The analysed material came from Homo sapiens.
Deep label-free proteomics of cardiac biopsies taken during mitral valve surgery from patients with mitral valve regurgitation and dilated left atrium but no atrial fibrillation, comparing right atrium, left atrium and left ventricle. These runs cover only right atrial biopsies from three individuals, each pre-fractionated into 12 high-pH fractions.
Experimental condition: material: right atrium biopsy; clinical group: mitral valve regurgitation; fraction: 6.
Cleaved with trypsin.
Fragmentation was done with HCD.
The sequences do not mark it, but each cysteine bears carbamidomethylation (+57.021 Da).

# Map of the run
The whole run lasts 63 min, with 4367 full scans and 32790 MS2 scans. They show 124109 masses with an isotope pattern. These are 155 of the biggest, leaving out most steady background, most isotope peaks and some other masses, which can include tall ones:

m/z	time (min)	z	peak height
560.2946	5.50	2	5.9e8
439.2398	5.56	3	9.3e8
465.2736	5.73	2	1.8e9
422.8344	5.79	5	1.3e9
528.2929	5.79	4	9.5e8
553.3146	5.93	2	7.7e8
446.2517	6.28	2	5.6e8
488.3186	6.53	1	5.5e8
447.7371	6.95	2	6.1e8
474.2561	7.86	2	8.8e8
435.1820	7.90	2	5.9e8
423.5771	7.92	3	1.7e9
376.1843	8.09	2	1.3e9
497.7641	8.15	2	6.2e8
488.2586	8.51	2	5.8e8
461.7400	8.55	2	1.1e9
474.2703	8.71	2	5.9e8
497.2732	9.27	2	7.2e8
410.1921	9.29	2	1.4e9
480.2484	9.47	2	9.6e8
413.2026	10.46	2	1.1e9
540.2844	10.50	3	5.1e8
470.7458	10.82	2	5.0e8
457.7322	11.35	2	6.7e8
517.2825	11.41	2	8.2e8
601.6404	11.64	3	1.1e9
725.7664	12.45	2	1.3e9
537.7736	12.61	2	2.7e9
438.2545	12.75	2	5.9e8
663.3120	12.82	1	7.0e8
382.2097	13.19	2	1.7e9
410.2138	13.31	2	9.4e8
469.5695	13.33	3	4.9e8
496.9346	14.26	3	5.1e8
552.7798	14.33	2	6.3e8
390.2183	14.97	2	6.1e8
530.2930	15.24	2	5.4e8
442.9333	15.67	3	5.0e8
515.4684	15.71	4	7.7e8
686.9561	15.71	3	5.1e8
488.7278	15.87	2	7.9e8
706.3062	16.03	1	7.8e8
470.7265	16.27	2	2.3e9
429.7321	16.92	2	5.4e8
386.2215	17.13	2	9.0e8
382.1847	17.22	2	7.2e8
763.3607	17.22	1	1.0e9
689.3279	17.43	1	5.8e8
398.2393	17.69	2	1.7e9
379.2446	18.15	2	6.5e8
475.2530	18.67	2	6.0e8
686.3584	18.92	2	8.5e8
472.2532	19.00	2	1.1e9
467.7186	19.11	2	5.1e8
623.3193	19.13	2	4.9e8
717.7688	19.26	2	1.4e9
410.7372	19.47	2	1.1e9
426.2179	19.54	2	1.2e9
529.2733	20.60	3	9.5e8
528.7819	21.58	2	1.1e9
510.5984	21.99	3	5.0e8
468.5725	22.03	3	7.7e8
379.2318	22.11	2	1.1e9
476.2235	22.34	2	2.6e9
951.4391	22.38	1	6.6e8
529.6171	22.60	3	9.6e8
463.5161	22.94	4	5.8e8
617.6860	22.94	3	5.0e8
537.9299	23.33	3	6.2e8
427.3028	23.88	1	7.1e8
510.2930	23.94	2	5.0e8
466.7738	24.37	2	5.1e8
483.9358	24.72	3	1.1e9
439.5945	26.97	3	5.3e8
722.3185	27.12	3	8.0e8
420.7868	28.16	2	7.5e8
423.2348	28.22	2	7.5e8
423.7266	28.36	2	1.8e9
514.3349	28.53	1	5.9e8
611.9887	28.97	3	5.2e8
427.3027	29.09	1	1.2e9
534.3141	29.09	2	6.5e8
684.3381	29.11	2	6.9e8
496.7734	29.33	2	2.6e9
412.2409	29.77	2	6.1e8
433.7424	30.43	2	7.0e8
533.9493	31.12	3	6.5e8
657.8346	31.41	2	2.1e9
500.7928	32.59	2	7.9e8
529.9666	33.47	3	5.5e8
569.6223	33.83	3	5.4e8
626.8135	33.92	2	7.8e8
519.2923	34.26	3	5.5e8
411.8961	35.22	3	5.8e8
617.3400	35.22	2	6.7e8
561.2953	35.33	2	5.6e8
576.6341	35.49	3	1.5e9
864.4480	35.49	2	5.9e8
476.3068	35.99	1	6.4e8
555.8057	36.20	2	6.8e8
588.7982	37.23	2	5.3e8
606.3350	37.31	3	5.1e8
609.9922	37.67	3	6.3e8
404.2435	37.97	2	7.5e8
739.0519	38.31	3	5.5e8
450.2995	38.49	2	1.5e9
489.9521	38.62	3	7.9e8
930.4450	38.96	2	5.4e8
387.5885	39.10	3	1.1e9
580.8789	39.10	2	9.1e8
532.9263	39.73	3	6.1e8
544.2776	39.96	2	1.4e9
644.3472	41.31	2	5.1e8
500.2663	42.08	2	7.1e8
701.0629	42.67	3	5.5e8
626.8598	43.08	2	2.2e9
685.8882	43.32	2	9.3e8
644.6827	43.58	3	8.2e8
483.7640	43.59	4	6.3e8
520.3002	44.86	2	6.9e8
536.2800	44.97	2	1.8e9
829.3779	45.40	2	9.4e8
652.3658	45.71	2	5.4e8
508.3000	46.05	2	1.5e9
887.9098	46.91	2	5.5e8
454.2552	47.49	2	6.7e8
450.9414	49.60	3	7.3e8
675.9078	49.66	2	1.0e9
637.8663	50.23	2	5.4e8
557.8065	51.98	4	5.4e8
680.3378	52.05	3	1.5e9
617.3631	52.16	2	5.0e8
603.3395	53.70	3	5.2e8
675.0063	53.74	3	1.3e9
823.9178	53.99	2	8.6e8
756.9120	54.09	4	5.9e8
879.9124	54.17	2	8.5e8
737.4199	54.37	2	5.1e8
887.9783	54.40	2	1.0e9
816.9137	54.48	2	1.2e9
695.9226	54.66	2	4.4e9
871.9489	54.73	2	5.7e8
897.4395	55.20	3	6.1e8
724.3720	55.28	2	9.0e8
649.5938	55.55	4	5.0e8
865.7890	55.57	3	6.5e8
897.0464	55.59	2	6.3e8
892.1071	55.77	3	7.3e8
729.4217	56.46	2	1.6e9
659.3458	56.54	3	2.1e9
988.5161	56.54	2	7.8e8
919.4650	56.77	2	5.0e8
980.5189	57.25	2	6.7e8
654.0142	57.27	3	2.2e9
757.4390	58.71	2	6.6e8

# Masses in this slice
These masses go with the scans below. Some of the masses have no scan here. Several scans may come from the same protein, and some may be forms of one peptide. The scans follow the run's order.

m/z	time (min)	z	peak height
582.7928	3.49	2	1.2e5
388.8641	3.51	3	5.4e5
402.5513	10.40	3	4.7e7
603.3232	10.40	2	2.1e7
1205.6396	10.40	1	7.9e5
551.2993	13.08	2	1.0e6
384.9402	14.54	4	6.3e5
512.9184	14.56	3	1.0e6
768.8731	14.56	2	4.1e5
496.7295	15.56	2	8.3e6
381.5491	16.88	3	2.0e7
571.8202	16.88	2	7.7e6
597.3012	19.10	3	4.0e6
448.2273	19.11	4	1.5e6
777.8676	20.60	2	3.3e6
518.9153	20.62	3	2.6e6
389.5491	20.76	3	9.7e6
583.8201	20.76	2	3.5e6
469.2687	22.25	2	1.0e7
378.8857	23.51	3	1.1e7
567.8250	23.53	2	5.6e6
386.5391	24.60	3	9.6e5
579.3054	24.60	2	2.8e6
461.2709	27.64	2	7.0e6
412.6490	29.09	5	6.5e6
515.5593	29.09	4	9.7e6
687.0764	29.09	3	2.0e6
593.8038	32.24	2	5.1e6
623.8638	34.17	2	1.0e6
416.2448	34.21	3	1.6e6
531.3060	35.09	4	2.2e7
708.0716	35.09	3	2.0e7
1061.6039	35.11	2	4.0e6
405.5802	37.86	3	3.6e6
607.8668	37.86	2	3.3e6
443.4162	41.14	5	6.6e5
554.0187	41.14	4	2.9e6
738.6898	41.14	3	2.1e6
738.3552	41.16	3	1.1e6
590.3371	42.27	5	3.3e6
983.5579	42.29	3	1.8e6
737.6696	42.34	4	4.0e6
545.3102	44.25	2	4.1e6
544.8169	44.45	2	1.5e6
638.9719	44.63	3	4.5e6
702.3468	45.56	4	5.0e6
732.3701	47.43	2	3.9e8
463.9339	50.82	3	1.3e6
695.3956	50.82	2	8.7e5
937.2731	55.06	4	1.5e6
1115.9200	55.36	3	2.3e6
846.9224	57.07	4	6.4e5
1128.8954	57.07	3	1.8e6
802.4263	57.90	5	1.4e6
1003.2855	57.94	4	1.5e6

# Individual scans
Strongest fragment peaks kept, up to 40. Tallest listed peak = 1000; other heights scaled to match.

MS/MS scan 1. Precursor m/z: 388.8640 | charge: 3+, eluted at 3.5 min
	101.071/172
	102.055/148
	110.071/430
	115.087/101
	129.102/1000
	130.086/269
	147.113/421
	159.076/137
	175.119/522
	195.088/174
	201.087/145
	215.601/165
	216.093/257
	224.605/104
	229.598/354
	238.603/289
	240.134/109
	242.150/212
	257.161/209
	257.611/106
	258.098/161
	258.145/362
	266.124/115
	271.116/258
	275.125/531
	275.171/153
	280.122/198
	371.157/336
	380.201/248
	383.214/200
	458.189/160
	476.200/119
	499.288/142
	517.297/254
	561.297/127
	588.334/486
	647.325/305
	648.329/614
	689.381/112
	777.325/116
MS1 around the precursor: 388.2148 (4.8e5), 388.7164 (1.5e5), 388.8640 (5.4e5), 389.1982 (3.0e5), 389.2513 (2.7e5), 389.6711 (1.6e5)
Candidates:
1. HHNSTAELQK: near certain, 99%
Source protein: Multidrug resistance-associated protein 1 (ABCC1, P33527)
Fragment assignments: 101.07 (imm(Q)), 102.06 (imm(E)), 110.07 (imm(H)), 129.10 (y1-H2O+), 130.09 (y1-NH3+), 147.11 (y1+), 195.09 (b3++), 201.09 (AE internal), 229.60 (b4-H2O++), 238.60 (b4++), 242.15 (LQ internal), 257.16 (y2-H2O+), 258.15 (y2-NH3+), 275.13 (b2+), 275.17 (y2+), 280.12 (b5-H2O++), 371.16 (b3-H2O+), 380.20 (y7-NH3++), 458.19 (b4-H2O+), 476.20 (b4+), 499.29 (y4-H2O+), 517.30 (y4+), 588.33 (y5+), 689.38 (y6+), 777.33 (b7+)

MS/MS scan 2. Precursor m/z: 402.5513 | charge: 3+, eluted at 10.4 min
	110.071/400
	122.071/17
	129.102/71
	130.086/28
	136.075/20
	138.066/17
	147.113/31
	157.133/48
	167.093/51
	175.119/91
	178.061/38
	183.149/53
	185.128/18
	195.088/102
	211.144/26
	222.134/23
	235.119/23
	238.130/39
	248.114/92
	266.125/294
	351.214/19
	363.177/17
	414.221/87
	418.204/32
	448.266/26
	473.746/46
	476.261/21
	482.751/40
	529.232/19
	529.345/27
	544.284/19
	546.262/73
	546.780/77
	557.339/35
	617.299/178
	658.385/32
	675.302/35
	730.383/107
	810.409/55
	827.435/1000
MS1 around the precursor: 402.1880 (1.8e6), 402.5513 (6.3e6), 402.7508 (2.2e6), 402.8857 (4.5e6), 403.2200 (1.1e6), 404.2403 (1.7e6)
Candidates:
1. IAGHPLAQNER: near certain, 99%
Source protein: Sorting nexin-12 (SNX12, Q9UMY4)
Fragment assignments: 110.07 (imm(H)), 157.13 (a2+), 167.09 (GH-CO internal), 175.12 (y1+), 183.15 (PL-CO internal), 185.13 (b2+), 195.09 (GH internal), 211.14 (PL internal), 235.12 (HP internal), 266.13 (AGH internal), 363.18 (AGHP internal), 414.22 (y7++), 418.20 (y3+), 448.27 (a5+), 473.75 (y8-H2O++), 476.26 (b5+), 482.75 (y8++), 529.23 (y4-NH3+), 546.26 (y4+), 546.78 (y10++), 617.30 (y5+), 730.38 (y6+), 810.41 (y7-NH3+), 827.44 (y7+)

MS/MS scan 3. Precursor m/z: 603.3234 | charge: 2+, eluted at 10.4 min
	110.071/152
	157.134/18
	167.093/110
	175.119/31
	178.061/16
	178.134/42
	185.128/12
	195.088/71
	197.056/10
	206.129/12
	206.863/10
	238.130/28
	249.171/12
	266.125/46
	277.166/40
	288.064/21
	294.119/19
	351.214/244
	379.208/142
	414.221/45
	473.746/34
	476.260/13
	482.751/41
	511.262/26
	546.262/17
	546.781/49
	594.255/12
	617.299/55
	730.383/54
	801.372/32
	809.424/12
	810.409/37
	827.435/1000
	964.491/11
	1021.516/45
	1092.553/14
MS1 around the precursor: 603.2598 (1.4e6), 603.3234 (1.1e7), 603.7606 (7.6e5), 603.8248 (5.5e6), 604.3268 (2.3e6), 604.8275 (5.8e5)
Same neutral mass as scan 2, in a different charge state and at about the same time. Shared peaks include that scan's y1+, y4+, y5+, y6+, y7+, y7++, y8++ and y10++.
Candidates:
1. IAGHPLAQNER: near certain, 99%
Source protein: Sorting nexin-12 (SNX12, Q9UMY4)
Fragment assignments: 110.07 (imm(H)), 157.13 (a2+), 167.09 (GH-CO internal), 175.12 (y1+), 185.13 (b2+), 195.09 (GH internal), 266.13 (AGH internal), 351.21 (a4+), 379.21 (b4+), 414.22 (y7++), 473.75 (y8-H2O++), 476.26 (b5+), 482.75 (y8++), 511.26 (y9++), 546.26 (y4+), 546.78 (y10++), 617.30 (y5+), 730.38 (y6+), 809.42 (y7-H2O+), 810.41 (y7-NH3+), 827.44 (y7+), 964.49 (y8+), 1021.52 (y9+), 1092.55 (y10+)

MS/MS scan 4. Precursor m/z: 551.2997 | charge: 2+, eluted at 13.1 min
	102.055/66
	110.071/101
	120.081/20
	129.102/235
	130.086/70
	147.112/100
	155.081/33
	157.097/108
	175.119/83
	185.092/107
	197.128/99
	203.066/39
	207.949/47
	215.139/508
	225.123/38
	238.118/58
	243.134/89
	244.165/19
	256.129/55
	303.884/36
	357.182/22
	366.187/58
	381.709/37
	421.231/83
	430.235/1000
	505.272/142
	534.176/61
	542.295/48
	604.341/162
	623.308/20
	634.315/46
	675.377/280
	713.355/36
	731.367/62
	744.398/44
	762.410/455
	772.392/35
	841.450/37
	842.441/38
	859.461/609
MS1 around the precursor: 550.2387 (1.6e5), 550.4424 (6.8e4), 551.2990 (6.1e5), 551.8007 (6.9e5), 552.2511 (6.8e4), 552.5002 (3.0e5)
Candidates:
1. ELPSAVSRDK: near certain, 99%
Source protein: Dynamin-1-like protein (DNM1L, O00429)
Fragment assignments: 102.06 (a1+), 129.10 (y1-H2O+), 130.09 (y1-NH3+), 147.11 (y1+), 157.10 (PS-CO internal), 185.09 (PS internal), 215.14 (a2+), 225.12 (b2-H2O+), 238.12 (PSA-H2O internal), 243.13 (b2+), 256.13 (PSA internal), 381.71 (y7++), 421.23 (y8-H2O++), 430.24 (y8++), 505.27 (y4+), 542.30 (p-H2O++), 604.34 (y5+), 675.38 (y6+), 744.40 (y7-H2O+), 762.41 (y7+), 841.45 (y8-H2O+), 842.44 (y8-NH3+), 859.46 (y8+)

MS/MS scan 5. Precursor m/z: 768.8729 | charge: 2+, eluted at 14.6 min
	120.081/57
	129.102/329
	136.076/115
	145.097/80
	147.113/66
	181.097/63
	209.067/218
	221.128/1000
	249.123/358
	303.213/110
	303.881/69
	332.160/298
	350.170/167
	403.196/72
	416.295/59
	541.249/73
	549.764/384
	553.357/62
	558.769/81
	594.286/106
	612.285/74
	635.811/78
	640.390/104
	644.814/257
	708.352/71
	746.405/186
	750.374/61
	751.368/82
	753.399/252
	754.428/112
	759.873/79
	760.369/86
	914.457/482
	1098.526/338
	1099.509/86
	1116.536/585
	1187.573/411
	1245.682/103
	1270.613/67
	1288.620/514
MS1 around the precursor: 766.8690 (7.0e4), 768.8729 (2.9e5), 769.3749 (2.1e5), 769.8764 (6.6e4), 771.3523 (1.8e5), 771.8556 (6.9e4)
Candidates:
1. TFTAW[Oxidation]CNSHLRK: very likely, 90%
Source protein: Alpha-actinin-2 (ACTN2, P35609) (or a close relative)
Fragment assignments: 120.08 (imm(F)), 129.10 (y1-H2O+), 147.11 (y1+), 221.13 (a2+), 249.12 (b2+), 303.21 (y2+), 332.16 (b3-H2O+), 350.17 (b3+), 403.20 (b4-H2O+), 416.30 (y3+), 549.76 (y8-H2O++), 553.36 (y4+), 558.77 (y8++), 594.29 (y9++), 635.81 (y10-H2O++), 640.39 (y5+), 644.81 (y10++), 754.43 (y6+), 759.87 (p-H2O++), 760.37 (p-NH3++), 914.46 (y7+), 1098.53 (y8-H2O+), 1099.51 (y8-NH3+), 1116.54 (y8+), 1187.57 (y9+), 1270.61 (y10-H2O+), 1288.62 (y10+)

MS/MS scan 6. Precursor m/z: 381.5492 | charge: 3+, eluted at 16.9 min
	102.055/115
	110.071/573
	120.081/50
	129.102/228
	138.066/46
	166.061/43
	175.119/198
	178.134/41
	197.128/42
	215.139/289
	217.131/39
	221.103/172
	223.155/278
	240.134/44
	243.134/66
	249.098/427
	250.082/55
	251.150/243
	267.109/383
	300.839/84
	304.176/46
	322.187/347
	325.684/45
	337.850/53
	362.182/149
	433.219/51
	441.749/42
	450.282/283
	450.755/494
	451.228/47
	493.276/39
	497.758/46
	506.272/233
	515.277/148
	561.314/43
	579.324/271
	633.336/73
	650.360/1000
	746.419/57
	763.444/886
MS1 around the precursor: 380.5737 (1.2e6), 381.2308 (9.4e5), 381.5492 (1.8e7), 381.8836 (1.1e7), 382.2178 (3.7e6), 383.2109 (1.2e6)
Candidates:
1. LEHLAEKFR: near certain, 99%
Source protein: Alpha-actinin-2 (ACTN2, P35609)
Fragment assignments: 102.06 (imm(E)), 110.07 (imm(H)), 120.08 (imm(F)), 175.12 (y1+), 215.14 (a2+), 217.13 (y3-NH3++), 223.16 (HL-CO internal), 243.13 (b2+), 249.10 (EH-H2O internal), 251.15 (HL internal), 267.11 (EH internal), 300.84 (y7+++), 304.18 (y2-H2O+), 322.19 (y2+), 325.68 (y5++), 362.18 (b3-H2O+), 441.75 (y7-H2O++), 450.28 (y3+), 450.76 (y7++), 451.23 (EHLA internal), 493.28 (b4+), 506.27 (y8-H2O++), 515.28 (y8++), 561.31 (y4-H2O+), 579.32 (y4+), 633.34 (y5-NH3+), 650.36 (y5+), 746.42 (y6-NH3+), 763.44 (y6+)

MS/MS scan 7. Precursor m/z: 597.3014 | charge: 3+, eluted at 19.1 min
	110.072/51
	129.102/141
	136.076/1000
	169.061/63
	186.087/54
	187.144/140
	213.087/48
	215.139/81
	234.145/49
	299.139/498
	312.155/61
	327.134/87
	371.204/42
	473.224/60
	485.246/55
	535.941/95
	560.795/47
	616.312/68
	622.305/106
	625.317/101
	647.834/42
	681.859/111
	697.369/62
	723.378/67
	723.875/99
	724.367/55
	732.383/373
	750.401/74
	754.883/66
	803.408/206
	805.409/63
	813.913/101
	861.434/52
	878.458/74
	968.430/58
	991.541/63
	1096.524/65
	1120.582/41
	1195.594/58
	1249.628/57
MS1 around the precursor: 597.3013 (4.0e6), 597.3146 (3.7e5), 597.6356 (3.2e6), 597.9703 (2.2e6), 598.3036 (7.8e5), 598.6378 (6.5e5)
Candidates:
1. YYTLEEIQKHNHSK: near certain, 99%
Source protein: Cytochrome b5 (CYB5A, P00167)
Fragment assignments: 110.07 (imm(H)), 129.10 (y1-H2O+), 136.08 (imm(Y)), 187.14 (TL-CO internal), 215.14 (TL internal), 234.15 (y2+), 299.14 (a2+), 327.13 (b2+), 371.20 (y3+), 473.22 (TLEE internal), 485.25 (y4+), 560.80 (y9++), 616.31 (y10-H2O++), 622.31 (y5+), 625.32 (y10++), 681.86 (y11++), 723.38 (y12-H2O++), 723.88 (y12-NH3++), 732.38 (y12++), 750.40 (y6+), 813.91 (y13++), 861.43 (y7-NH3+), 878.46 (y7+), 991.54 (y8+), 1120.58 (y9+), 1249.63 (y10+)

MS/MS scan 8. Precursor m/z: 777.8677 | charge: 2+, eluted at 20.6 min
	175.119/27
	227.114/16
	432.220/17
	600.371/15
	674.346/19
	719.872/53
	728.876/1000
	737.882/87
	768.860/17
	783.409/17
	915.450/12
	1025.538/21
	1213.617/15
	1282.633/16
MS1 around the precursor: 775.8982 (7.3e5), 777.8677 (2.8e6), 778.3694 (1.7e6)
Candidates:
1. SRLNATAS[Phospho]LEQER: very likely, 85%
Source protein: Wolframin (WFS1, O76024)
Fragment assignments: 175.12 (y1+), 227.11 (b2-NH3+), 432.22 (y3+), 674.35 (y5+), 728.88 (p-H3PO4++), 768.86 (p-H2O++), 783.41 (b8-H3PO4+), 915.45 (y8-H3PO4+), 1025.54 (b10-H3PO4+), 1213.62 (y11-H3PO4+), 1282.63 (b12-H3PO4+)

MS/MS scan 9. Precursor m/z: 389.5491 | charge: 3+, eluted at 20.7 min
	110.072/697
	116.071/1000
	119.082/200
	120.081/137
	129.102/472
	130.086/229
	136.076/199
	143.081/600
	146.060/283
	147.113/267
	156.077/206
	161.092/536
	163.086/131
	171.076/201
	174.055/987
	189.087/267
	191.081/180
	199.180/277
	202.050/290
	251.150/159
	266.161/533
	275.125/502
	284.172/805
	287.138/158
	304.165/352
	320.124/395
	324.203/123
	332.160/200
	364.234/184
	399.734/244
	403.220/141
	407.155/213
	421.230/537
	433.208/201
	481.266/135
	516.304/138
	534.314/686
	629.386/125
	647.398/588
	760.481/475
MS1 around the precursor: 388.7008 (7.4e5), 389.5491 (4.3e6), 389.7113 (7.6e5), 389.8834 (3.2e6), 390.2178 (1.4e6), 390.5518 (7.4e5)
Candidates:
1. STW[Dioxidation]LILHHK: very likely, 90%
Source protein: Cytochrome b5 (CYB5A, P00167)
Fragment assignments: 110.07 (imm(H)), 129.10 (y1-H2O+), 130.09 (y1-NH3+), 147.11 (y1+), 161.09 (a2+), 171.08 (b2-H2O+), 189.09 (b2+), 251.15 (LH internal), 266.16 (y2-H2O+), 275.13 (HH internal), 284.17 (y2+), 304.17 (W[Dioxidation]L-CO internal), 320.12 (TW[Dioxidation] internal), 324.20 (y5++), 332.16 (W[Dioxidation]L internal), 364.23 (ILH internal), 403.22 (y3-H2O+), 407.16 (b3+), 421.23 (y3+), 433.21 (TW[Dioxidation]L internal), 481.27 (y7-NH3++), 516.30 (y4-H2O+), 534.31 (y4+), 647.40 (y5+), 760.48 (y6+)

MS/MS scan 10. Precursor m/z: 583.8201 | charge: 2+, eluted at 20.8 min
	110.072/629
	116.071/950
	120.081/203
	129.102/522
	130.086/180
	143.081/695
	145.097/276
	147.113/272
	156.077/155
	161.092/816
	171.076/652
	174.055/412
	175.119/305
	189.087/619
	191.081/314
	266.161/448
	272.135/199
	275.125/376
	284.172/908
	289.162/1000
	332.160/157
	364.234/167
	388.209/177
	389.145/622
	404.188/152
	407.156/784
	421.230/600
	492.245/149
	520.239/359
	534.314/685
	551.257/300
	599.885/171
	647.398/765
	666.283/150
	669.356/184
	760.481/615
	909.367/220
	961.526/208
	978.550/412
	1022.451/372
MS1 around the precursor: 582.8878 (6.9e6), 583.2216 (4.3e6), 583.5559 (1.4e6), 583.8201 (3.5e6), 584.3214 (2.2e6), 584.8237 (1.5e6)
Same neutral mass as scan 9, in a different charge state and at about the same time. The peaks in common include that scan's b2+, b3+, y1+, y2+, y3+, y4+, y5+ and y6+.
Candidates:
1. STW[Dioxidation]LILHHK: very likely, 90%
Source protein: Cytochrome b5 (CYB5A, P00167)
Fragment assignments: 110.07 (imm(H)), 129.10 (y1-H2O+), 130.09 (y1-NH3+), 147.11 (y1+), 161.09 (a2+), 171.08 (b2-H2O+), 189.09 (b2+), 266.16 (y2-H2O+), 275.13 (HH internal), 284.17 (y2+), 332.16 (W[Dioxidation]L internal), 364.23 (ILH internal), 388.21 (LHH internal), 389.15 (b3-H2O+), 407.16 (b3+), 421.23 (y3+), 492.25 (a4+), 520.24 (b4+), 534.31 (y4+), 647.40 (y5+), 760.48 (y6+), 961.53 (y7-NH3+), 978.55 (y7+)

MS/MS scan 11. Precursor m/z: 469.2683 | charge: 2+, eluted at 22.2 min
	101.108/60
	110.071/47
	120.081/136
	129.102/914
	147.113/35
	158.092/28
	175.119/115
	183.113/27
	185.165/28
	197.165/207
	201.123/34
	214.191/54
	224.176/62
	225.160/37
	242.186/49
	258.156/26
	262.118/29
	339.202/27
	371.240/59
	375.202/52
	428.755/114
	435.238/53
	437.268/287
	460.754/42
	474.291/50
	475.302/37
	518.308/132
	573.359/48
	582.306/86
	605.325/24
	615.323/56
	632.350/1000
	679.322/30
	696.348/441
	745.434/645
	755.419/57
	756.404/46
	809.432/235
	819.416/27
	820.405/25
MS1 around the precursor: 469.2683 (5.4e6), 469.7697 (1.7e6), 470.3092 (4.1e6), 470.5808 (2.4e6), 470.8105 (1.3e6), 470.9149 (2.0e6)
Candidates:
1. KINFLM[Oxidation]R: near certain, 99%
Source protein: Small ribosomal subunit protein bS21m (MRPS21, P82921)
Fragment assignments: 101.11 (a1+), 120.08 (imm(F)), 158.09 (y1-NH3+), 175.12 (y1+), 214.19 (a2+), 224.18 (b2-H2O+), 225.16 (b2-NH3+), 242.19 (b2+), 258.16 (y2-CH4SO+), 339.20 (b3-NH3+), 371.24 (y3-CH4SO+), 375.20 (INF internal), 435.24 (y3+), 437.27 (p-CH4SO++), 460.75 (p-NH3++), 518.31 (y4-CH4SO+), 582.31 (y4+), 632.35 (y5-CH4SO+), 679.32 (y5-NH3+), 696.35 (y5+), 745.43 (y6-CH4SO+), 809.43 (y6+)

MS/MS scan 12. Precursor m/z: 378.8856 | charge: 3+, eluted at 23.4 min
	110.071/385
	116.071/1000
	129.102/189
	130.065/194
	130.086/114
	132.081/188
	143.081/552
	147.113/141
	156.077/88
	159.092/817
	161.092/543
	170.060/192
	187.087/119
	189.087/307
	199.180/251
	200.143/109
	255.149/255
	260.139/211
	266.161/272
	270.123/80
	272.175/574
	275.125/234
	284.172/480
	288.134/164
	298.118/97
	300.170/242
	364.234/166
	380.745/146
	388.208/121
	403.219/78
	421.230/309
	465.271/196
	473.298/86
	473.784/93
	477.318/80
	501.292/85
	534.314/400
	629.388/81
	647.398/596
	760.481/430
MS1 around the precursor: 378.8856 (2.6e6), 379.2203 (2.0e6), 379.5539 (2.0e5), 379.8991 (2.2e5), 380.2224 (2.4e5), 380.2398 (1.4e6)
Against scan 9, this peptide measures about 31.99 Da lighter. Shared peaks include scan 9's b2+, y1+, y2+, y3+, y4+, y5+ and y6+.
Candidates:
1. STWLILHHK: near certain, 99%
Source protein: Cytochrome b5 (CYB5A, P00167)
Fragment assignments: 110.07 (imm(H)), 129.10 (y1-H2O+), 130.09 (y1-NH3+), 147.11 (y1+), 159.09 (imm(W)), 161.09 (a2+), 189.09 (b2+), 260.14 (TW-CO internal), 266.16 (y2-H2O+), 270.12 (TW-H2O internal), 272.18 (WL-CO internal), 275.13 (HH internal), 284.17 (y2+), 288.13 (TW internal), 300.17 (WL internal), 364.23 (ILH internal), 380.75 (y6++), 388.21 (LHH internal), 403.22 (y3-H2O+), 421.23 (y3+), 465.27 (y7-NH3++), 473.78 (y7++), 477.32 (LILH internal), 501.29 (ILHH internal), 534.31 (y4+), 647.40 (y5+), 760.48 (y6+)

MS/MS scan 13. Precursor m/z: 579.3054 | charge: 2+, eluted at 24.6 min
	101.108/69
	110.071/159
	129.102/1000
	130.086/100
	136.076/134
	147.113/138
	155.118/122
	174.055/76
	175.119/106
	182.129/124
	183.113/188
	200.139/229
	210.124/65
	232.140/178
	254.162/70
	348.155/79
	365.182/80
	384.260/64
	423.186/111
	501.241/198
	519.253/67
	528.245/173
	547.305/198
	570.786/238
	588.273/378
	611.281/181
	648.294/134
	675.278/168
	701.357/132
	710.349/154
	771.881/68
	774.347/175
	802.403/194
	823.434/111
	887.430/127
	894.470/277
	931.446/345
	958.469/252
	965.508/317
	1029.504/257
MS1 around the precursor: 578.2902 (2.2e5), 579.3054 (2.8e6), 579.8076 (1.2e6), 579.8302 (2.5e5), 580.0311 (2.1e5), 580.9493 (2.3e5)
Candidates:
1. KAALVM[Oxidation]YW[Dioxidation]K: very likely, 90%
Source protein: Wolframin (WFS1, O76024)
Fragment assignments: 101.11 (a1+), 129.10 (y1-H2O+), 130.09 (y1-NH3+), 136.08 (imm(Y)), 147.11 (y1+), 182.13 (b2-H2O+), 183.11 (b2-NH3+), 200.14 (b2+), 348.16 (y2-NH3+), 365.18 (y2+), 384.26 (b4+), 528.25 (y3+), 547.31 (p-CH4SO++), 570.79 (p-NH3++), 611.28 (y4-CH4SO+), 675.28 (y4+), 710.35 (y5-CH4SO+), 774.35 (y5+), 823.43 (y6-CH4SO+), 887.43 (y6+), 894.47 (y7-CH4SO+), 958.47 (y7+), 965.51 (y8-CH4SO+), 1029.50 (y8+)

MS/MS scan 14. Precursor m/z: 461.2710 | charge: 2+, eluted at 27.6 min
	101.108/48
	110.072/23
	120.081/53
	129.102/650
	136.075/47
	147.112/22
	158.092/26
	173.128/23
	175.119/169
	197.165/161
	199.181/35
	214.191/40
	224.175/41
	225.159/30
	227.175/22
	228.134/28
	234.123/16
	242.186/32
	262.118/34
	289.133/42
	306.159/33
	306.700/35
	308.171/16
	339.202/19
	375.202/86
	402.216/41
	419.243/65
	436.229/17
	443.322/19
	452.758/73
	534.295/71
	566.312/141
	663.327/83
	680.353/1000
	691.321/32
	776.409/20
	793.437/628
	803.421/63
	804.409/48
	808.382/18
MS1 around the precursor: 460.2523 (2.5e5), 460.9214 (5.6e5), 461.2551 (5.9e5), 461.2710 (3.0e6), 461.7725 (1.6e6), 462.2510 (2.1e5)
Relative to scan 11, this peptide measures about 15.99 Da lighter. The peaks in common include that scan's b2+ and y1+. Moved by the same mass: that scan's y3+ to 419.24, y4+ to 566.31, y5+ to 680.35, y6+ to 793.44.
Candidates:
1. KINFLMR: near certain, 99%
Source protein: Small ribosomal subunit protein bS21m (MRPS21, P82921)
Fragment assignments: 101.11 (a1+), 120.08 (imm(F)), 158.09 (y1-NH3+), 175.12 (y1+), 214.19 (a2+), 224.18 (b2-H2O+), 225.16 (b2-NH3+), 228.13 (IN internal), 234.12 (NF-CO internal), 242.19 (b2+), 262.12 (NF internal), 289.13 (y2-NH3+), 306.16 (y2+), 339.20 (b3-NH3+), 375.20 (INF internal), 402.22 (y3-NH3+), 419.24 (y3+), 452.76 (p-NH3++), 566.31 (y4+), 663.33 (y5-NH3+), 680.35 (y5+), 776.41 (y6-NH3+), 793.44 (y6+)

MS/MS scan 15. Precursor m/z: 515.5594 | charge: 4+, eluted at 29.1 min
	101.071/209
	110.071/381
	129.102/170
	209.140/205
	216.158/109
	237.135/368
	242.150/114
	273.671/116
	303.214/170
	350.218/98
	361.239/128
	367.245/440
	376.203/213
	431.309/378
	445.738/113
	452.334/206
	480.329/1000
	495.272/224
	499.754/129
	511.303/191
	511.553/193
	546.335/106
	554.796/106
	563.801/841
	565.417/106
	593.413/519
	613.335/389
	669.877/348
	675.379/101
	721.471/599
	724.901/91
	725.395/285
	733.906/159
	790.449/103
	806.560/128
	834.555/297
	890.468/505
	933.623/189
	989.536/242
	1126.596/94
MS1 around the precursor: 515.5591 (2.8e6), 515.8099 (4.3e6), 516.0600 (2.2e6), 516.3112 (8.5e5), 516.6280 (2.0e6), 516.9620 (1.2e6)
Candidates:
1. RPLILQLVHVSQEDKRK: near certain, 99%
Source protein: Dynamin-1-like protein (DNM1L, O00429)
Fragment assignments: 101.07 (imm(Q)), 110.07 (imm(H)), 129.10 (y1-H2O+), 216.16 (y3++), 237.14 (b2-NH3+), 242.15 (LQ internal), 273.67 (y4++), 303.21 (y2+), 350.22 (b3-NH3+), 361.24 (b6++), 367.25 (b3+), 376.20 (y9+++), 431.31 (y3+), 445.74 (y7++), 452.33 (a4+), 480.33 (b4+), 495.27 (y8++), 511.30 (p-NH3++++), 511.55 (p-NH3++++ isotope), 546.34 (y4+), 554.80 (y9-H2O++), 563.80 (y9++), 565.42 (a5+), 593.41 (b5+), 613.34 (y10++), 669.88 (y11++), 675.38 (y5+), 721.47 (b6+), 724.90 (y12-H2O++), 725.40 (y12-NH3++), 733.91 (y12++), 790.45 (y13++), 806.56 (a7+), 834.56 (b7+), 890.47 (y7+), 933.62 (b8+), 989.54 (y8+), 1126.60 (y9+)

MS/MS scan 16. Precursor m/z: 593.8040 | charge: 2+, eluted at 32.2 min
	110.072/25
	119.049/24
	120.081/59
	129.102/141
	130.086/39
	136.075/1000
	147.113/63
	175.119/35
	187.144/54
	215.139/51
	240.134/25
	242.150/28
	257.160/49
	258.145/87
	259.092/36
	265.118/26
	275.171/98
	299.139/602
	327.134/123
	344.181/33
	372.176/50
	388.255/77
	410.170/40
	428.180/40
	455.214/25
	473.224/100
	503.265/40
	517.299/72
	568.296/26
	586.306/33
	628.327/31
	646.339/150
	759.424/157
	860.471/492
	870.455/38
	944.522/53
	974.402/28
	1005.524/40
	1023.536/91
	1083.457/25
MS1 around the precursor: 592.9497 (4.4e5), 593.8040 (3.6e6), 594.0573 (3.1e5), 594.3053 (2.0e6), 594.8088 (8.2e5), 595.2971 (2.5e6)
Compared with scan 7, the neutral mass is about 603.29 Da lighter. The peaks in common include that scan's b2+. Moved by the same mass: scan 7's y6+ to 147.11 (y1+ here), y7+ to 275.17 (y2+ here), y8+ to 388.26 (y3+ here), y9+ to 517.30 (y4+ here), y10+ to 646.34 (y5+ here).
Candidates:
1. YYTLEEIQK: near certain, 99%
Source protein: Cytochrome b5 (CYB5A, P00167)
Fragment assignments: 129.10 (y1-H2O+), 130.09 (y1-NH3+), 136.08 (imm(Y)), 147.11 (y1+), 187.14 (TL-CO internal), 215.14 (TL internal), 242.15 (IQ internal), 257.16 (y2-H2O+), 258.15 (y2-NH3+), 259.09 (EE internal), 265.12 (YT internal), 275.17 (y2+), 299.14 (a2+), 327.13 (b2+), 344.18 (TLE internal), 372.18 (LEE internal), 388.26 (y3+), 410.17 (b3-H2O+), 428.18 (b3+), 473.22 (TLEE internal), 503.27 (y8-H2O++), 517.30 (y4+), 628.33 (y5-H2O+), 646.34 (y5+), 759.42 (y6+), 860.47 (y7+), 1005.52 (y8-H2O+), 1023.54 (y8+)

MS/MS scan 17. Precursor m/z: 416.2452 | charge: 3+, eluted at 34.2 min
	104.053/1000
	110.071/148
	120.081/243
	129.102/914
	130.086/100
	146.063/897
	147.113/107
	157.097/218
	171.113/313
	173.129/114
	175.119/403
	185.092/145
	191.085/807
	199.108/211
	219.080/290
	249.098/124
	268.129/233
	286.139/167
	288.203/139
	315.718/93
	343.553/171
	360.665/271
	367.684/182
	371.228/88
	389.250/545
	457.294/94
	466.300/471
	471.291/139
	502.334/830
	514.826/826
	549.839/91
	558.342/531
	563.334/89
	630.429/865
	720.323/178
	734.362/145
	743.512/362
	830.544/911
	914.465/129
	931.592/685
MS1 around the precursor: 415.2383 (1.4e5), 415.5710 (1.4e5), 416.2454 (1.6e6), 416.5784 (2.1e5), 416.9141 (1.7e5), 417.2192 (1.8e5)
Candidates:
1. MSPTSLKITLR: near certain, 99%
Source protein: 3-hydroxyisobutyryl-CoA hydrolase, mitochondrial (HIBCH, Q6NVY1)
Fragment assignments: 104.05 (imm(M)), 157.10 (SP-CO internal), 171.11 (PT-CO internal), 175.12 (y1+), 185.09 (SP internal), 191.09 (a2+), 199.11 (PT internal), 219.08 (b2+), 268.13 (SPT-H2O internal), 286.14 (SPT internal), 288.20 (y2+), 315.72 (y5++), 343.55 (y9+++), 389.25 (y3+), 457.29 (y8-H2O++), 466.30 (y8++), 502.33 (y4+), 514.83 (y9++), 558.34 (y10++), 630.43 (y5+), 743.51 (y6+), 830.54 (y7+), 931.59 (y8+)

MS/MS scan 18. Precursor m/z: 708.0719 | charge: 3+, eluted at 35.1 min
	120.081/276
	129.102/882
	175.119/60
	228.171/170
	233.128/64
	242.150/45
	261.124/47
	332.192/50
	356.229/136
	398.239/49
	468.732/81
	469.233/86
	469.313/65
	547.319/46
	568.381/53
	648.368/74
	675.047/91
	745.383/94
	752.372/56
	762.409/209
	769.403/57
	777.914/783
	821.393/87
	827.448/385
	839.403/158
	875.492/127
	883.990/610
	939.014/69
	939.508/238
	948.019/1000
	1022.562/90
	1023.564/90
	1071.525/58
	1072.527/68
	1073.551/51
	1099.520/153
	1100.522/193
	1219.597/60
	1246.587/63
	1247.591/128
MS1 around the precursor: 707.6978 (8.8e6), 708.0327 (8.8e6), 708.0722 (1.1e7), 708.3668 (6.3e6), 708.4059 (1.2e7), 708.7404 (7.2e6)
Candidates:
1. VKQLVPIRDQSLQEELAR: very likely, 90%
Source protein: Alpha-actinin-2 (ACTN2, P35609)
Fragment assignments: 175.12 (y1+), 228.17 (b2+), 242.15 (QL internal), 356.23 (b3+), 469.31 (b4+), 568.38 (b5+), 675.05 (y17+++), 745.38 (y6+), 769.40 (y13-NH3++), 777.91 (y13++), 827.45 (y14++), 883.99 (y15++), 939.51 (y16-NH3++), 948.02 (y16++), 1073.55 (y9+)

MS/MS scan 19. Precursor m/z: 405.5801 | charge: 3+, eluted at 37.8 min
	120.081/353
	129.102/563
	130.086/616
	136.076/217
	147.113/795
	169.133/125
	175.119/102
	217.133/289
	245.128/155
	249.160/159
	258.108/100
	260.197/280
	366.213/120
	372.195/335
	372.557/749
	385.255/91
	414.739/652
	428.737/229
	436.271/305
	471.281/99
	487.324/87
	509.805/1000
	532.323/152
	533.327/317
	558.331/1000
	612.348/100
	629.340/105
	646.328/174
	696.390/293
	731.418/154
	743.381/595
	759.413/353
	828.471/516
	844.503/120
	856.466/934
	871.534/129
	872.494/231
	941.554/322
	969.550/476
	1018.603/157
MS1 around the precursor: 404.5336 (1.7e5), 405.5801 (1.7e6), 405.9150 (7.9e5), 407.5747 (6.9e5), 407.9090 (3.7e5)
Candidates:
1. VPFIRDNLLK: near certain, 99%
Source protein: Ubiquinone biosynthesis O-methyltransferase, mitochondrial (COQ3, Q9NZJ6)
Fragment assignments: 120.08 (imm(F)), 129.10 (y1-H2O+), 130.09 (y1-NH3+), 147.11 (y1+), 169.13 (a2+), 260.20 (y2+), 372.56 (y9+++), 436.27 (y7++), 487.32 (y4+), 509.81 (y8++), 558.33 (y9++), 629.34 (PFIRD internal), 743.38 (PFIRDN internal), 871.53 (y7+), 1018.60 (y8+)

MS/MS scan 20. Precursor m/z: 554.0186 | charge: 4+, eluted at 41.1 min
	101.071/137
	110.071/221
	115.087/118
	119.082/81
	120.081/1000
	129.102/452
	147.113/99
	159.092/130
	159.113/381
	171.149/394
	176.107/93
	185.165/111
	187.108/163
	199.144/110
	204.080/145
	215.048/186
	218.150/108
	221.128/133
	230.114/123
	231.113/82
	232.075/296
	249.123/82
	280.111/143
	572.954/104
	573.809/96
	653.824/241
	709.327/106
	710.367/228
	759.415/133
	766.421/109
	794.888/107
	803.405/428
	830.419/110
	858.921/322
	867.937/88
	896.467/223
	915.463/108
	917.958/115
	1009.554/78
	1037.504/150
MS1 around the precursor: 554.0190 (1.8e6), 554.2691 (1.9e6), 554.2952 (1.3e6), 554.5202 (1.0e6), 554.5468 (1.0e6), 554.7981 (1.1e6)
Candidates:
1. ACFTQWLCHLHNEVNRK: near certain, 99%
Source protein: FAD-linked sulfhydryl oxidase ALR (GFER, P55789)
Fragment assignments: 101.07 (imm(Q)), 110.07 (imm(H)), 120.08 (imm(F)), 129.10 (y1-H2O+), 147.11 (y1+), 159.09 (imm(W)), 204.08 (a2+), 221.13 (FT-CO internal), 230.11 (TQ internal), 231.11 (FT-H2O internal), 232.08 (b2+), 249.12 (FT internal), 573.81 (y9++), 653.82 (y10++), 710.37 (y11++), 759.42 (y6+), 794.89 (y12-NH3++), 803.41 (y12++), 858.92 (y13-NH3++), 896.47 (y7+), 917.96 (y14++), 1009.55 (y8+)

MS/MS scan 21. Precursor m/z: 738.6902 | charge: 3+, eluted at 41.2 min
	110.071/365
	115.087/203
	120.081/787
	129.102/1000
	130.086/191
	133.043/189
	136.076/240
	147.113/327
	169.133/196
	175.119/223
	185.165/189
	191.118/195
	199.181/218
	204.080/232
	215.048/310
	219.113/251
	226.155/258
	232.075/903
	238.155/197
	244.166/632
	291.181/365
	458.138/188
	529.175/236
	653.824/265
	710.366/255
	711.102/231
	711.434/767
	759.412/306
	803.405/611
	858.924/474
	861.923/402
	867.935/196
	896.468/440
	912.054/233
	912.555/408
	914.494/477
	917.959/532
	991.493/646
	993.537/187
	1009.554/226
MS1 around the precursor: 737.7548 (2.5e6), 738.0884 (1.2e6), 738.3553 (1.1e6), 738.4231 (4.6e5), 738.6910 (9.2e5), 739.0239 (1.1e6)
Candidates:
1. ACFTQWLCHLHNEVNRK selected as M+1: near certain, 99%
Source protein: FAD-linked sulfhydryl oxidase ALR (GFER, P55789)
Fragment assignments: 110.07 (imm(H)), 120.08 (imm(F)), 129.10 (y1-H2O+), 130.09 (y1-NH3+), 133.04 (imm(C(cam))), 147.11 (y1+), 204.08 (a2+), 232.08 (b2+), 653.82 (y10++), 710.37 (y11++), 759.41 (y6+), 803.41 (y12++), 858.92 (y13-NH3++), 896.47 (y7+), 917.96 (y14++), 991.49 (y15++), 1009.55 (y8+)

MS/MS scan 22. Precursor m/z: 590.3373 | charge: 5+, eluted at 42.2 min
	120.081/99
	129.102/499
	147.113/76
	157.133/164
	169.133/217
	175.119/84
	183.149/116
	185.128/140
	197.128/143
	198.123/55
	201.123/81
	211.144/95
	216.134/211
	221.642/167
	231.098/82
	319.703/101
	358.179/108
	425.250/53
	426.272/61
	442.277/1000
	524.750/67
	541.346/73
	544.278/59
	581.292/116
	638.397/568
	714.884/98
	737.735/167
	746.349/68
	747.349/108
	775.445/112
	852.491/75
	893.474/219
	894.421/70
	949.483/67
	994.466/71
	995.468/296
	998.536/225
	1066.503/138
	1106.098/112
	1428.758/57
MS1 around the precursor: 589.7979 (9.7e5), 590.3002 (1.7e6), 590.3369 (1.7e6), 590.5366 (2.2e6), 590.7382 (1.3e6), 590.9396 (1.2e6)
Candidates:
1. SKPIPIM[Oxidation]PASPQKGHAVNLLDVPVPVAR: very likely, 90%
Source protein: Dynamin-1-like protein (DNM1L, O00429)
Fragment assignments: 169.13 (VP-CO internal), 175.12 (y1+), 183.15 (PI-CO internal), 197.13 (VP internal), 198.12 (b2-H2O+), 211.14 (PI internal), 216.13 (b2+), 221.64 (y4++), 319.70 (y6++), 358.18 (PIM[Oxidation] internal), 425.25 (y4-NH3+), 426.27 (b4+), 442.28 (y4+), 541.35 (y5+), 638.40 (y6+), 737.74 (b21+++), 852.49 (y8+), 1106.10 (b21++)

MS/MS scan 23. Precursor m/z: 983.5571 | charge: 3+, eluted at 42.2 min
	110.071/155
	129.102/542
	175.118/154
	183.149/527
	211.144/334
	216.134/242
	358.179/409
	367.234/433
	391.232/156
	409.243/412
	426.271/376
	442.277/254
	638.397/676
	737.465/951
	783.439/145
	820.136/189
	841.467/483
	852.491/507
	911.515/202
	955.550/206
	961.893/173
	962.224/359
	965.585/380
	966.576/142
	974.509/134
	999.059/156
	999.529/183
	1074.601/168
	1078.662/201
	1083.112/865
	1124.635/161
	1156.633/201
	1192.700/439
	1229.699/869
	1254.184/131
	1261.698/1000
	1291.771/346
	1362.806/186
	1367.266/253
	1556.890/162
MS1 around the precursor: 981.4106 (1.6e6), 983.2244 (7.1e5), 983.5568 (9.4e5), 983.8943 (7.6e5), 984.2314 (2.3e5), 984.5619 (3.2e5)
Candidates:
1. SKPIPIM[Oxidation]PASPQKGHAVNLLDVPVPVAR selected as M+1: near certain, 98%
Source protein: Dynamin-1-like protein (DNM1L, O00429)
Fragment assignments: 110.07 (imm(H)), 175.12 (y1+), 183.15 (PI-CO internal), 211.14 (PI internal), 216.13 (b2+), 358.18 (PIM[Oxidation] internal), 367.23 (VPVA internal), 409.24 (b4-NH3+), 426.27 (b4+), 442.28 (y4+), 638.40 (y6+), 737.47 (y7+), 783.44 (b7+), 852.49 (y8+), 911.52 (y26+++), 955.55 (y18++), 961.89 (p-CH4SO+++), 962.22 (p-CH4SO+++ isotope), 965.59 (y9+), 999.06 (y19++), 1074.60 (y21-NH3++), 1078.66 (y10+), 1083.11 (y21++), 1124.64 (y22-CH4SO++), 1156.63 (y22++), 1192.70 (y11+), 1229.70 (y24-CH4SO++), 1261.70 (y24++), 1291.77 (y12+), 1362.81 (y13+), 1556.89 (y15+)

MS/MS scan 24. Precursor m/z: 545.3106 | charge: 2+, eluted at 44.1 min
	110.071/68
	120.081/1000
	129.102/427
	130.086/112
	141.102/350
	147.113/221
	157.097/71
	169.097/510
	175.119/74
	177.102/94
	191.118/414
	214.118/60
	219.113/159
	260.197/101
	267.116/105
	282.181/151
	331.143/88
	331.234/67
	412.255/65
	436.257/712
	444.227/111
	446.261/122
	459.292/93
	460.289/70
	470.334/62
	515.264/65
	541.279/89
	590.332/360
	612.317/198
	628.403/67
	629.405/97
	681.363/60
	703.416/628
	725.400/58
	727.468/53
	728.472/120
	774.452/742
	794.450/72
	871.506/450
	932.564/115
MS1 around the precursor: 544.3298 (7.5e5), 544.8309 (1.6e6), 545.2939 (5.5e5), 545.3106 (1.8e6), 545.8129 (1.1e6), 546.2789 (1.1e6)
Candidates:
1. FAPAIMQALK: near certain, 99%
Source protein: Threonine synthase-like 1 (THNSL1, Q8IYQ7)
Fragment assignments: 120.08 (imm(F)), 129.10 (y1-H2O+), 130.09 (y1-NH3+), 141.10 (AP-CO internal), 147.11 (y1+), 169.10 (AP internal), 191.12 (a2+), 219.11 (b2+), 260.20 (y2+), 282.18 (PAI internal), 331.14 (MQA internal), 331.23 (y3+), 436.26 (y8++), 444.23 (AIMQ internal), 459.29 (y4+), 541.28 (PAIMQ internal), 590.33 (y5+), 612.32 (PAIMQA internal), 703.42 (y6+), 774.45 (y7+), 871.51 (y8+)

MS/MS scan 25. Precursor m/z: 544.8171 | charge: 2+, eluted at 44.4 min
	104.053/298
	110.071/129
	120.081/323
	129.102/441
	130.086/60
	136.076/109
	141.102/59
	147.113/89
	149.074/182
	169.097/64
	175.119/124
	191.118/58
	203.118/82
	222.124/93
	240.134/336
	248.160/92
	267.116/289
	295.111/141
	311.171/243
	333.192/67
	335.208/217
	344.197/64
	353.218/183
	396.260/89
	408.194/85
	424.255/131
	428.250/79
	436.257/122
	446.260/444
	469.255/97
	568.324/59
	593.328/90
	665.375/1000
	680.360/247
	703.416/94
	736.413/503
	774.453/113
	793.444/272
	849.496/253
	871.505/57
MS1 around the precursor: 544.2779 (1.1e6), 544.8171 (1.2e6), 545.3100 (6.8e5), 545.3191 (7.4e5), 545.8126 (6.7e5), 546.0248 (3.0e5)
Candidates:
1. [Gln->pyro-Glu]-QKIAPVFFR: near certain, 99%
Source protein: 3-hydroxyisobutyryl-CoA hydrolase, mitochondrial (HIBCH, Q6NVY1)
Fragment assignments: 120.08 (imm(F)), 141.10 (AP-CO internal), 169.10 (AP internal), 175.12 (y1+), 222.12 (b2-H2O+), 240.13 (b2+), 333.19 (y5++), 335.21 (b3-H2O+), 344.20 (PVF internal), 353.22 (b3+), 396.26 (a4+), 424.26 (b4+), 469.26 (y3+), 568.32 (y4+), 665.38 (y5+), 736.41 (y6+), 849.50 (y7+)
Probable co-eluting peptide: M[Oxidation]FLSFPTTK [z=2] - 147.11 (y1+), 248.16 (y2+), 295.11 (b2+), 408.19 (b3+), 446.26 (y4+), 593.33 (y5+), 680.36 (y6+), 793.44 (y7+)

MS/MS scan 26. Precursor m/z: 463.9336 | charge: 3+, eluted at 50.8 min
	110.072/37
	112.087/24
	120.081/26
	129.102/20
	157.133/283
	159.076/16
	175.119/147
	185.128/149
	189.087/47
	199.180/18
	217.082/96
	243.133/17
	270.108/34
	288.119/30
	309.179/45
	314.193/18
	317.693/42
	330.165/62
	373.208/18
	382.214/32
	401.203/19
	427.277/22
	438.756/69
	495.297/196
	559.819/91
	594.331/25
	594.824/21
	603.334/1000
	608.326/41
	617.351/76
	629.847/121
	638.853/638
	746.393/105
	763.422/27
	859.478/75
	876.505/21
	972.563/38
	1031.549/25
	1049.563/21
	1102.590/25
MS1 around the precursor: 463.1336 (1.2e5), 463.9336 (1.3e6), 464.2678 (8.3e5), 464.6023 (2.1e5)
Candidates:
1. LASELLEW[Trp->Kynurenin]IRR: very likely, 90%
Source protein: Alpha-actinin-2 (ACTN2, P35609) (or a close relative)
Fragment assignments: 112.09 (imm(R-NH3)), 157.13 (a2+), 159.08 (AS internal), 175.12 (y1+), 185.13 (b2+), 189.09 (SE-CO internal), 217.08 (SE internal), 243.13 (EL internal), 270.11 (ASE-H2O internal), 288.12 (ASE internal), 309.18 (y4-NH3++), 314.19 (y2-NH3+), 317.69 (y4++), 330.17 (SEL internal), 373.21 (y5-H2O++), 382.21 (y5++), 401.20 (b4+), 427.28 (y3-NH3+), 438.76 (y6++), 495.30 (y7++), 559.82 (y8++), 594.33 (y9-H2O++), 594.82 (y9-NH3++), 603.33 (y9++), 617.35 (y4-NH3+), 629.85 (y10-H2O++), 638.85 (y10++), 746.39 (y5-NH3+), 763.42 (y5+), 859.48 (y6-NH3+), 876.51 (y6+), 972.56 (y7-NH3+)

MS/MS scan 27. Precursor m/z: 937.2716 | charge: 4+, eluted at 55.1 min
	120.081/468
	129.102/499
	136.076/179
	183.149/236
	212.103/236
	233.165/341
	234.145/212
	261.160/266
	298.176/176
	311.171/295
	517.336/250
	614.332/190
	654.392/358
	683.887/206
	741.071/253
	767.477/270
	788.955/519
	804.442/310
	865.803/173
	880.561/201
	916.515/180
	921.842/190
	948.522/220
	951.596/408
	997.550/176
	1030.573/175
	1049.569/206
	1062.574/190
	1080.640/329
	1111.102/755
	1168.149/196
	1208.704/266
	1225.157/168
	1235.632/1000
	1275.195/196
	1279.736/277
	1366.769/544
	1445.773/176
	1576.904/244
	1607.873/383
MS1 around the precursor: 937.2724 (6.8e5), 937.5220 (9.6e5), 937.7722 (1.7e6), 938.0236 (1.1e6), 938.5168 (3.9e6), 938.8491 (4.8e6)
Candidates:
1. IFSPNVVNLTLVDLPGMTKVPVGDQPKDIELQIR: toss-up, 60%
Source protein: Dynamin-1-like protein (DNM1L, O00429), if the peptide is right
Fragment assignments: 120.08 (imm(F)), 233.17 (a2+), 261.16 (b2+), 311.17 (PNV internal), 614.33 (PGMTKV internal), 741.07 (y20+++), 804.44 (y14++), 1062.57 (y19++), 1111.10 (y20++), 1168.15 (b22++), 1225.16 (y22++), 1279.74 (b12-H2O+), 1607.87 (y14+)

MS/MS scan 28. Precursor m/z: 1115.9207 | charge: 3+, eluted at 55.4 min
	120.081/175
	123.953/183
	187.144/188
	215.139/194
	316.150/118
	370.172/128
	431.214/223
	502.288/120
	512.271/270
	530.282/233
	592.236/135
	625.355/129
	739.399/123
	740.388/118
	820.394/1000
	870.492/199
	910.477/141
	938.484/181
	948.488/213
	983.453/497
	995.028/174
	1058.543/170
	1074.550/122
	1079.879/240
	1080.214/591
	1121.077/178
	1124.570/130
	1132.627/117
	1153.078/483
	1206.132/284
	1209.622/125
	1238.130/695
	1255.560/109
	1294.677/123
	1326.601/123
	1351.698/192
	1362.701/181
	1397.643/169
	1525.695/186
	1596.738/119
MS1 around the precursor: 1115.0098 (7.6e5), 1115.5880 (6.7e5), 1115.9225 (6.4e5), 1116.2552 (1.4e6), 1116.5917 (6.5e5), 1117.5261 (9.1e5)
Candidates: none found

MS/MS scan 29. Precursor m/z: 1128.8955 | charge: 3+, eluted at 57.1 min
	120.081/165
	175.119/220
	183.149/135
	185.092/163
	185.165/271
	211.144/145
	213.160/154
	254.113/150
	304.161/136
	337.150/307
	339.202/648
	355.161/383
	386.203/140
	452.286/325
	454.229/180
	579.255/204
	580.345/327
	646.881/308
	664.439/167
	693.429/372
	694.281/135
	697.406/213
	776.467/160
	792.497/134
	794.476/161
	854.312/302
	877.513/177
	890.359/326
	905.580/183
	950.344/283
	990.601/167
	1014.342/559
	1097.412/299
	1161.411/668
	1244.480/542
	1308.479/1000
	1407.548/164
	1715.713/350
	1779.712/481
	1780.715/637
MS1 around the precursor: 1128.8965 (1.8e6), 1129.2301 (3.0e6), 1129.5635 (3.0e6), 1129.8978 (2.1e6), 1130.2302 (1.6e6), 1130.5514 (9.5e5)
Candidates:
1. LVPLQIQLTTLGNLTPSSTVFFCCDM[Oxidation]QER: near certain, 99%
Source protein: Isochorismatase domain-containing protein 1 (ISOC1, Q96CN7)
Fragment assignments: 120.08 (imm(F)), 175.12 (y1+), 183.15 (PL-CO internal), 185.09 (PS internal), 185.17 (a2+), 211.14 (PL internal), 213.16 (b2+), 304.16 (y2+), 339.20 (PLQ internal), 386.20 (TLGN internal), 452.29 (PLQI internal), 579.26 (y4+), 580.35 (PLQIQ internal), 664.44 (b6+), 693.43 (PLQIQL internal), 694.28 (y5+), 792.50 (b7+), 854.31 (y6+), 890.36 (y14++), 905.58 (b8+), 950.34 (y7-CH4SO+), 1014.34 (y7+), 1097.41 (y8-CH4SO+), 1161.41 (y8+), 1244.48 (y9-CH4SO+), 1308.48 (y9+), 1407.55 (y10+), 1715.71 (y14-CH4SO+), 1779.71 (y14+), 1780.72 (y14+ isotope)

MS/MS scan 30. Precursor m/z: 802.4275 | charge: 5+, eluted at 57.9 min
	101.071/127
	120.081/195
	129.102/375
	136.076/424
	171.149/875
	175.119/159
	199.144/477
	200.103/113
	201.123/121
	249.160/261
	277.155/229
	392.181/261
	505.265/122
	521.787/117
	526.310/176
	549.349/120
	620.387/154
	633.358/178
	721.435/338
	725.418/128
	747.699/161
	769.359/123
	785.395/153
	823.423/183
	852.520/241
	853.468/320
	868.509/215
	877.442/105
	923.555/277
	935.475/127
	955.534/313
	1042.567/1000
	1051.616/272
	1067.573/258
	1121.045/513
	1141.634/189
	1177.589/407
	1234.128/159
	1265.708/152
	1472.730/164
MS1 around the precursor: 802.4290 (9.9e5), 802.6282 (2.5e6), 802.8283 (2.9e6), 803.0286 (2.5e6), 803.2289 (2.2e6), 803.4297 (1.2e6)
Candidates:
1. VVSLKPEVAQVDLYILGQADHFIGNCVSSFTAFVKR: near certain, 99%
Source protein: GDP-fucose protein O-fucosyltransferase 1 (POFUT1, Q9H488)
Fragment assignments: 101.07 (imm(Q)), 120.08 (imm(F)), 136.08 (imm(Y)), 171.15 (a2+), 175.12 (y1+), 199.14 (b2+), 200.10 (AQ internal), 201.12 (SL internal), 249.16 (LY-CO internal), 277.16 (LY internal), 392.18 (DLY internal), 505.27 (DLYI internal), 521.79 (y9++), 526.31 (b10++), 549.35 (y4+), 620.39 (y5+), 633.36 (b12++), 721.44 (y6+), 747.70 (y20+++), 785.40 (y21+++), 852.52 (b8+), 868.51 (y7+), 877.44 (y23+++), 923.56 (b9+), 935.48 (y16++), 955.53 (y8+), 1042.57 (y9+), 1051.62 (b10+), 1121.05 (y20++), 1141.63 (y10+), 1177.59 (y21++), 1234.13 (y22++), 1265.71 (b12+), 1472.73 (y13+)

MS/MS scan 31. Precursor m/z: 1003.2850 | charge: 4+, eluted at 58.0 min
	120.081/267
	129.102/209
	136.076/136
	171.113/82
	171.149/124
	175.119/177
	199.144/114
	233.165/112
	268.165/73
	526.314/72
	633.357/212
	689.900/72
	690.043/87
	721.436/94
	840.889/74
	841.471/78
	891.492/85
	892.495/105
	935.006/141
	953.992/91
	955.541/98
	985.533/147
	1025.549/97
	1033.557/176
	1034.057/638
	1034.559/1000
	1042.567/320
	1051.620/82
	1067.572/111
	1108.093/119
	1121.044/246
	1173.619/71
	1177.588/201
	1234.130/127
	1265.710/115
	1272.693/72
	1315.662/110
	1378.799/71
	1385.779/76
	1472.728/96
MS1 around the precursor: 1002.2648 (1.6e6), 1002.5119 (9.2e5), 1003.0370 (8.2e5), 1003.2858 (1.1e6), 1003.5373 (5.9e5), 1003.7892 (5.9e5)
Candidates:
1. VVSLKPEVAQVDLYILGQADHFIGNCVSSFTAFVKR selected as M+2: very likely, 90%
Source protein: GDP-fucose protein O-fucosyltransferase 1 (POFUT1, Q9H488)
Fragment assignments: 120.08 (imm(F)), 136.08 (imm(Y)), 171.11 (VA internal), 171.15 (a2+), 175.12 (y1+), 199.14 (b2+), 268.17 (b3-H2O+), 526.31 (b10++), 633.36 (b12++), 689.90 (b13++), 721.44 (y6+), 955.54 (y8+), 1025.55 (y9-NH3+), 1042.57 (y9+), 1051.62 (b10+), 1121.04 (y20++), 1177.59 (y21++), 1234.13 (y22++), 1265.71 (b12+), 1315.66 (y23++), 1378.80 (b13+), 1472.73 (y13+)

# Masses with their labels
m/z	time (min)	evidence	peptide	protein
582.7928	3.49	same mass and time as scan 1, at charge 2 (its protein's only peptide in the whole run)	HHNSTAELQK	ABCC1 (rests on one peptide)
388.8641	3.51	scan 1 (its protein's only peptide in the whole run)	HHNSTAELQK	ABCC1 (rests on one peptide)
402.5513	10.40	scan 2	IAGHPLAQNER	SNX12
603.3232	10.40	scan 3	IAGHPLAQNER	SNX12
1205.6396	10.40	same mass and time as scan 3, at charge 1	IAGHPLAQNER	SNX12
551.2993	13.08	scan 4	ELPSAVSRDK	DNM1L
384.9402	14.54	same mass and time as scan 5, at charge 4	TFTAW[Oxidation]CNSHLRK	ACTN2 (or a close relative)
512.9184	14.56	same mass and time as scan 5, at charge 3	TFTAW[Oxidation]CNSHLRK	ACTN2 (or a close relative)
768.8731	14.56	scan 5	TFTAW[Oxidation]CNSHLRK	ACTN2 (or a close relative)
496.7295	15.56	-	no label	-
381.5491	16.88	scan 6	LEHLAEKFR	ACTN2
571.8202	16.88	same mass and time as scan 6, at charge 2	LEHLAEKFR	ACTN2
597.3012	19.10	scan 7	YYTLEEIQKHNHSK	CYB5A
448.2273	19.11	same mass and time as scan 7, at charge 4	YYTLEEIQKHNHSK	CYB5A
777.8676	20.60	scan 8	SRLNATAS[Phospho]LEQER	WFS1
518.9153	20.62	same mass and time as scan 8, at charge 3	SRLNATAS[Phospho]LEQER	WFS1
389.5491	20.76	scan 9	STW[Dioxidation]LILHHK	CYB5A
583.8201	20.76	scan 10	STW[Dioxidation]LILHHK	CYB5A
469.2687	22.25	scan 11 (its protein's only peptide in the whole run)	KINFLM[Oxidation]R	MRPS21 (rests on one peptide)
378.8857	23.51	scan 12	STWLILHHK	CYB5A
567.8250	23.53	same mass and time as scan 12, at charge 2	STWLILHHK	CYB5A
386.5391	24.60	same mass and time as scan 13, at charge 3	KAALVM[Oxidation]YW[Dioxidation]K	WFS1
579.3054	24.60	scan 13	KAALVM[Oxidation]YW[Dioxidation]K	WFS1
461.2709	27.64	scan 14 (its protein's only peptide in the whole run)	KINFLMR	MRPS21 (rests on one peptide)
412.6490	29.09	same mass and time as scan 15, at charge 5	RPLILQLVHVSQEDKRK	DNM1L
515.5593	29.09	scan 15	RPLILQLVHVSQEDKRK	DNM1L
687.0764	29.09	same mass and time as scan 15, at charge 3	RPLILQLVHVSQEDKRK	DNM1L
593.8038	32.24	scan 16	YYTLEEIQK	CYB5A
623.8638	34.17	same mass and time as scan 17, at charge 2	MSPTSLKITLR	HIBCH
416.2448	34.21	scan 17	MSPTSLKITLR	HIBCH
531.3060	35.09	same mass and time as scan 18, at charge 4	VKQLVPIRDQSLQEELAR	ACTN2
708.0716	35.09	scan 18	VKQLVPIRDQSLQEELAR	ACTN2
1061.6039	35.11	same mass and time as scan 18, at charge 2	VKQLVPIRDQSLQEELAR	ACTN2
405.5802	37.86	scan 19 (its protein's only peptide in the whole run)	VPFIRDNLLK	COQ3 (rests on one peptide)
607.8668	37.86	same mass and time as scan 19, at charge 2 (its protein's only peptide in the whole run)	VPFIRDNLLK	COQ3 (rests on one peptide)
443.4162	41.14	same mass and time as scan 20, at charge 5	ACFTQWLCHLHNEVNRK	GFER
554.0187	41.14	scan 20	ACFTQWLCHLHNEVNRK	GFER
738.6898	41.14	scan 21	ACFTQWLCHLHNEVNRK selected as M+1	GFER
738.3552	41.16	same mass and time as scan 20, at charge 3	ACFTQWLCHLHNEVNRK	GFER
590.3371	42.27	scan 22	SKPIPIM[Oxidation]PASPQKGHAVNLLDVPVPVAR	DNM1L
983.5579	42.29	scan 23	SKPIPIM[Oxidation]PASPQKGHAVNLLDVPVPVAR selected as M+1	DNM1L
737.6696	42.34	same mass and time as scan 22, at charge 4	SKPIPIM[Oxidation]PASPQKGHAVNLLDVPVPVAR	DNM1L
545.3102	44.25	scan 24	FAPAIMQALK	THNSL1
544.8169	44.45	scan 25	[Gln->pyro-Glu]-QKIAPVFFR	HIBCH
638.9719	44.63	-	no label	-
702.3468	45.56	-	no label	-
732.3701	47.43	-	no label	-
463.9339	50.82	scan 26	LASELLEW[Trp->Kynurenin]IRR	ACTN2 (or a close relative)
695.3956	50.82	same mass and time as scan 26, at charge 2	LASELLEW[Trp->Kynurenin]IRR	ACTN2 (or a close relative)
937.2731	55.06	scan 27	IFSPNVVNLTLVDLPGMTKVPVGDQPKDIELQIR (uncertain)	DNM1L, if the peptide is right
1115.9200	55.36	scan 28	no label	-
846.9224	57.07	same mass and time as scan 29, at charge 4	LVPLQIQLTTLGNLTPSSTVFFCCDM[Oxidation]QER	ISOC1
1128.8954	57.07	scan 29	LVPLQIQLTTLGNLTPSSTVFFCCDM[Oxidation]QER	ISOC1
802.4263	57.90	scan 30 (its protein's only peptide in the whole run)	VVSLKPEVAQVDLYILGQADHFIGNCVSSFTAFVKR	POFUT1 (rests on one peptide)
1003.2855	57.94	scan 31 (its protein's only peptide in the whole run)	VVSLKPEVAQVDLYILGQADHFIGNCVSSFTAFVKR selected as M+2	POFUT1 (rests on one peptide)

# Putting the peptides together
- Scans 4, 15, 22 and 23: 3 peptides of Dynamin-1-like protein (DNM1L, O00429). These scans cover residues 61-77, 523-532 and 607-634 of its 736 residues. Scan 27 may belong here too.
- Scans 5, 6, 18 and 26: 4 peptides of Alpha-actinin-2 (ACTN2, P35609). These scans cover residues 43-54, 289-299, 399-407 and 614-631 of its 894 residues. 2 of the peptides could also come from a close relative.
- Scans 7, 9, 10, 12 and 16: 3 peptides of Cytochrome b5 (CYB5A, P00167). These scans cover residues 11-33 of its 134 residues.
- Scans 8 and 13: 2 peptides of Wolframin (WFS1, O76024). These scans cover residues 25-37 and 178-186 of its 890 residues.
- Scans 17 and 25: 2 peptides of 3-hydroxyisobutyryl-CoA hydrolase, mitochondrial (HIBCH, Q6NVY1). These scans cover residues 111-119 and 302-312 of its 386 residues.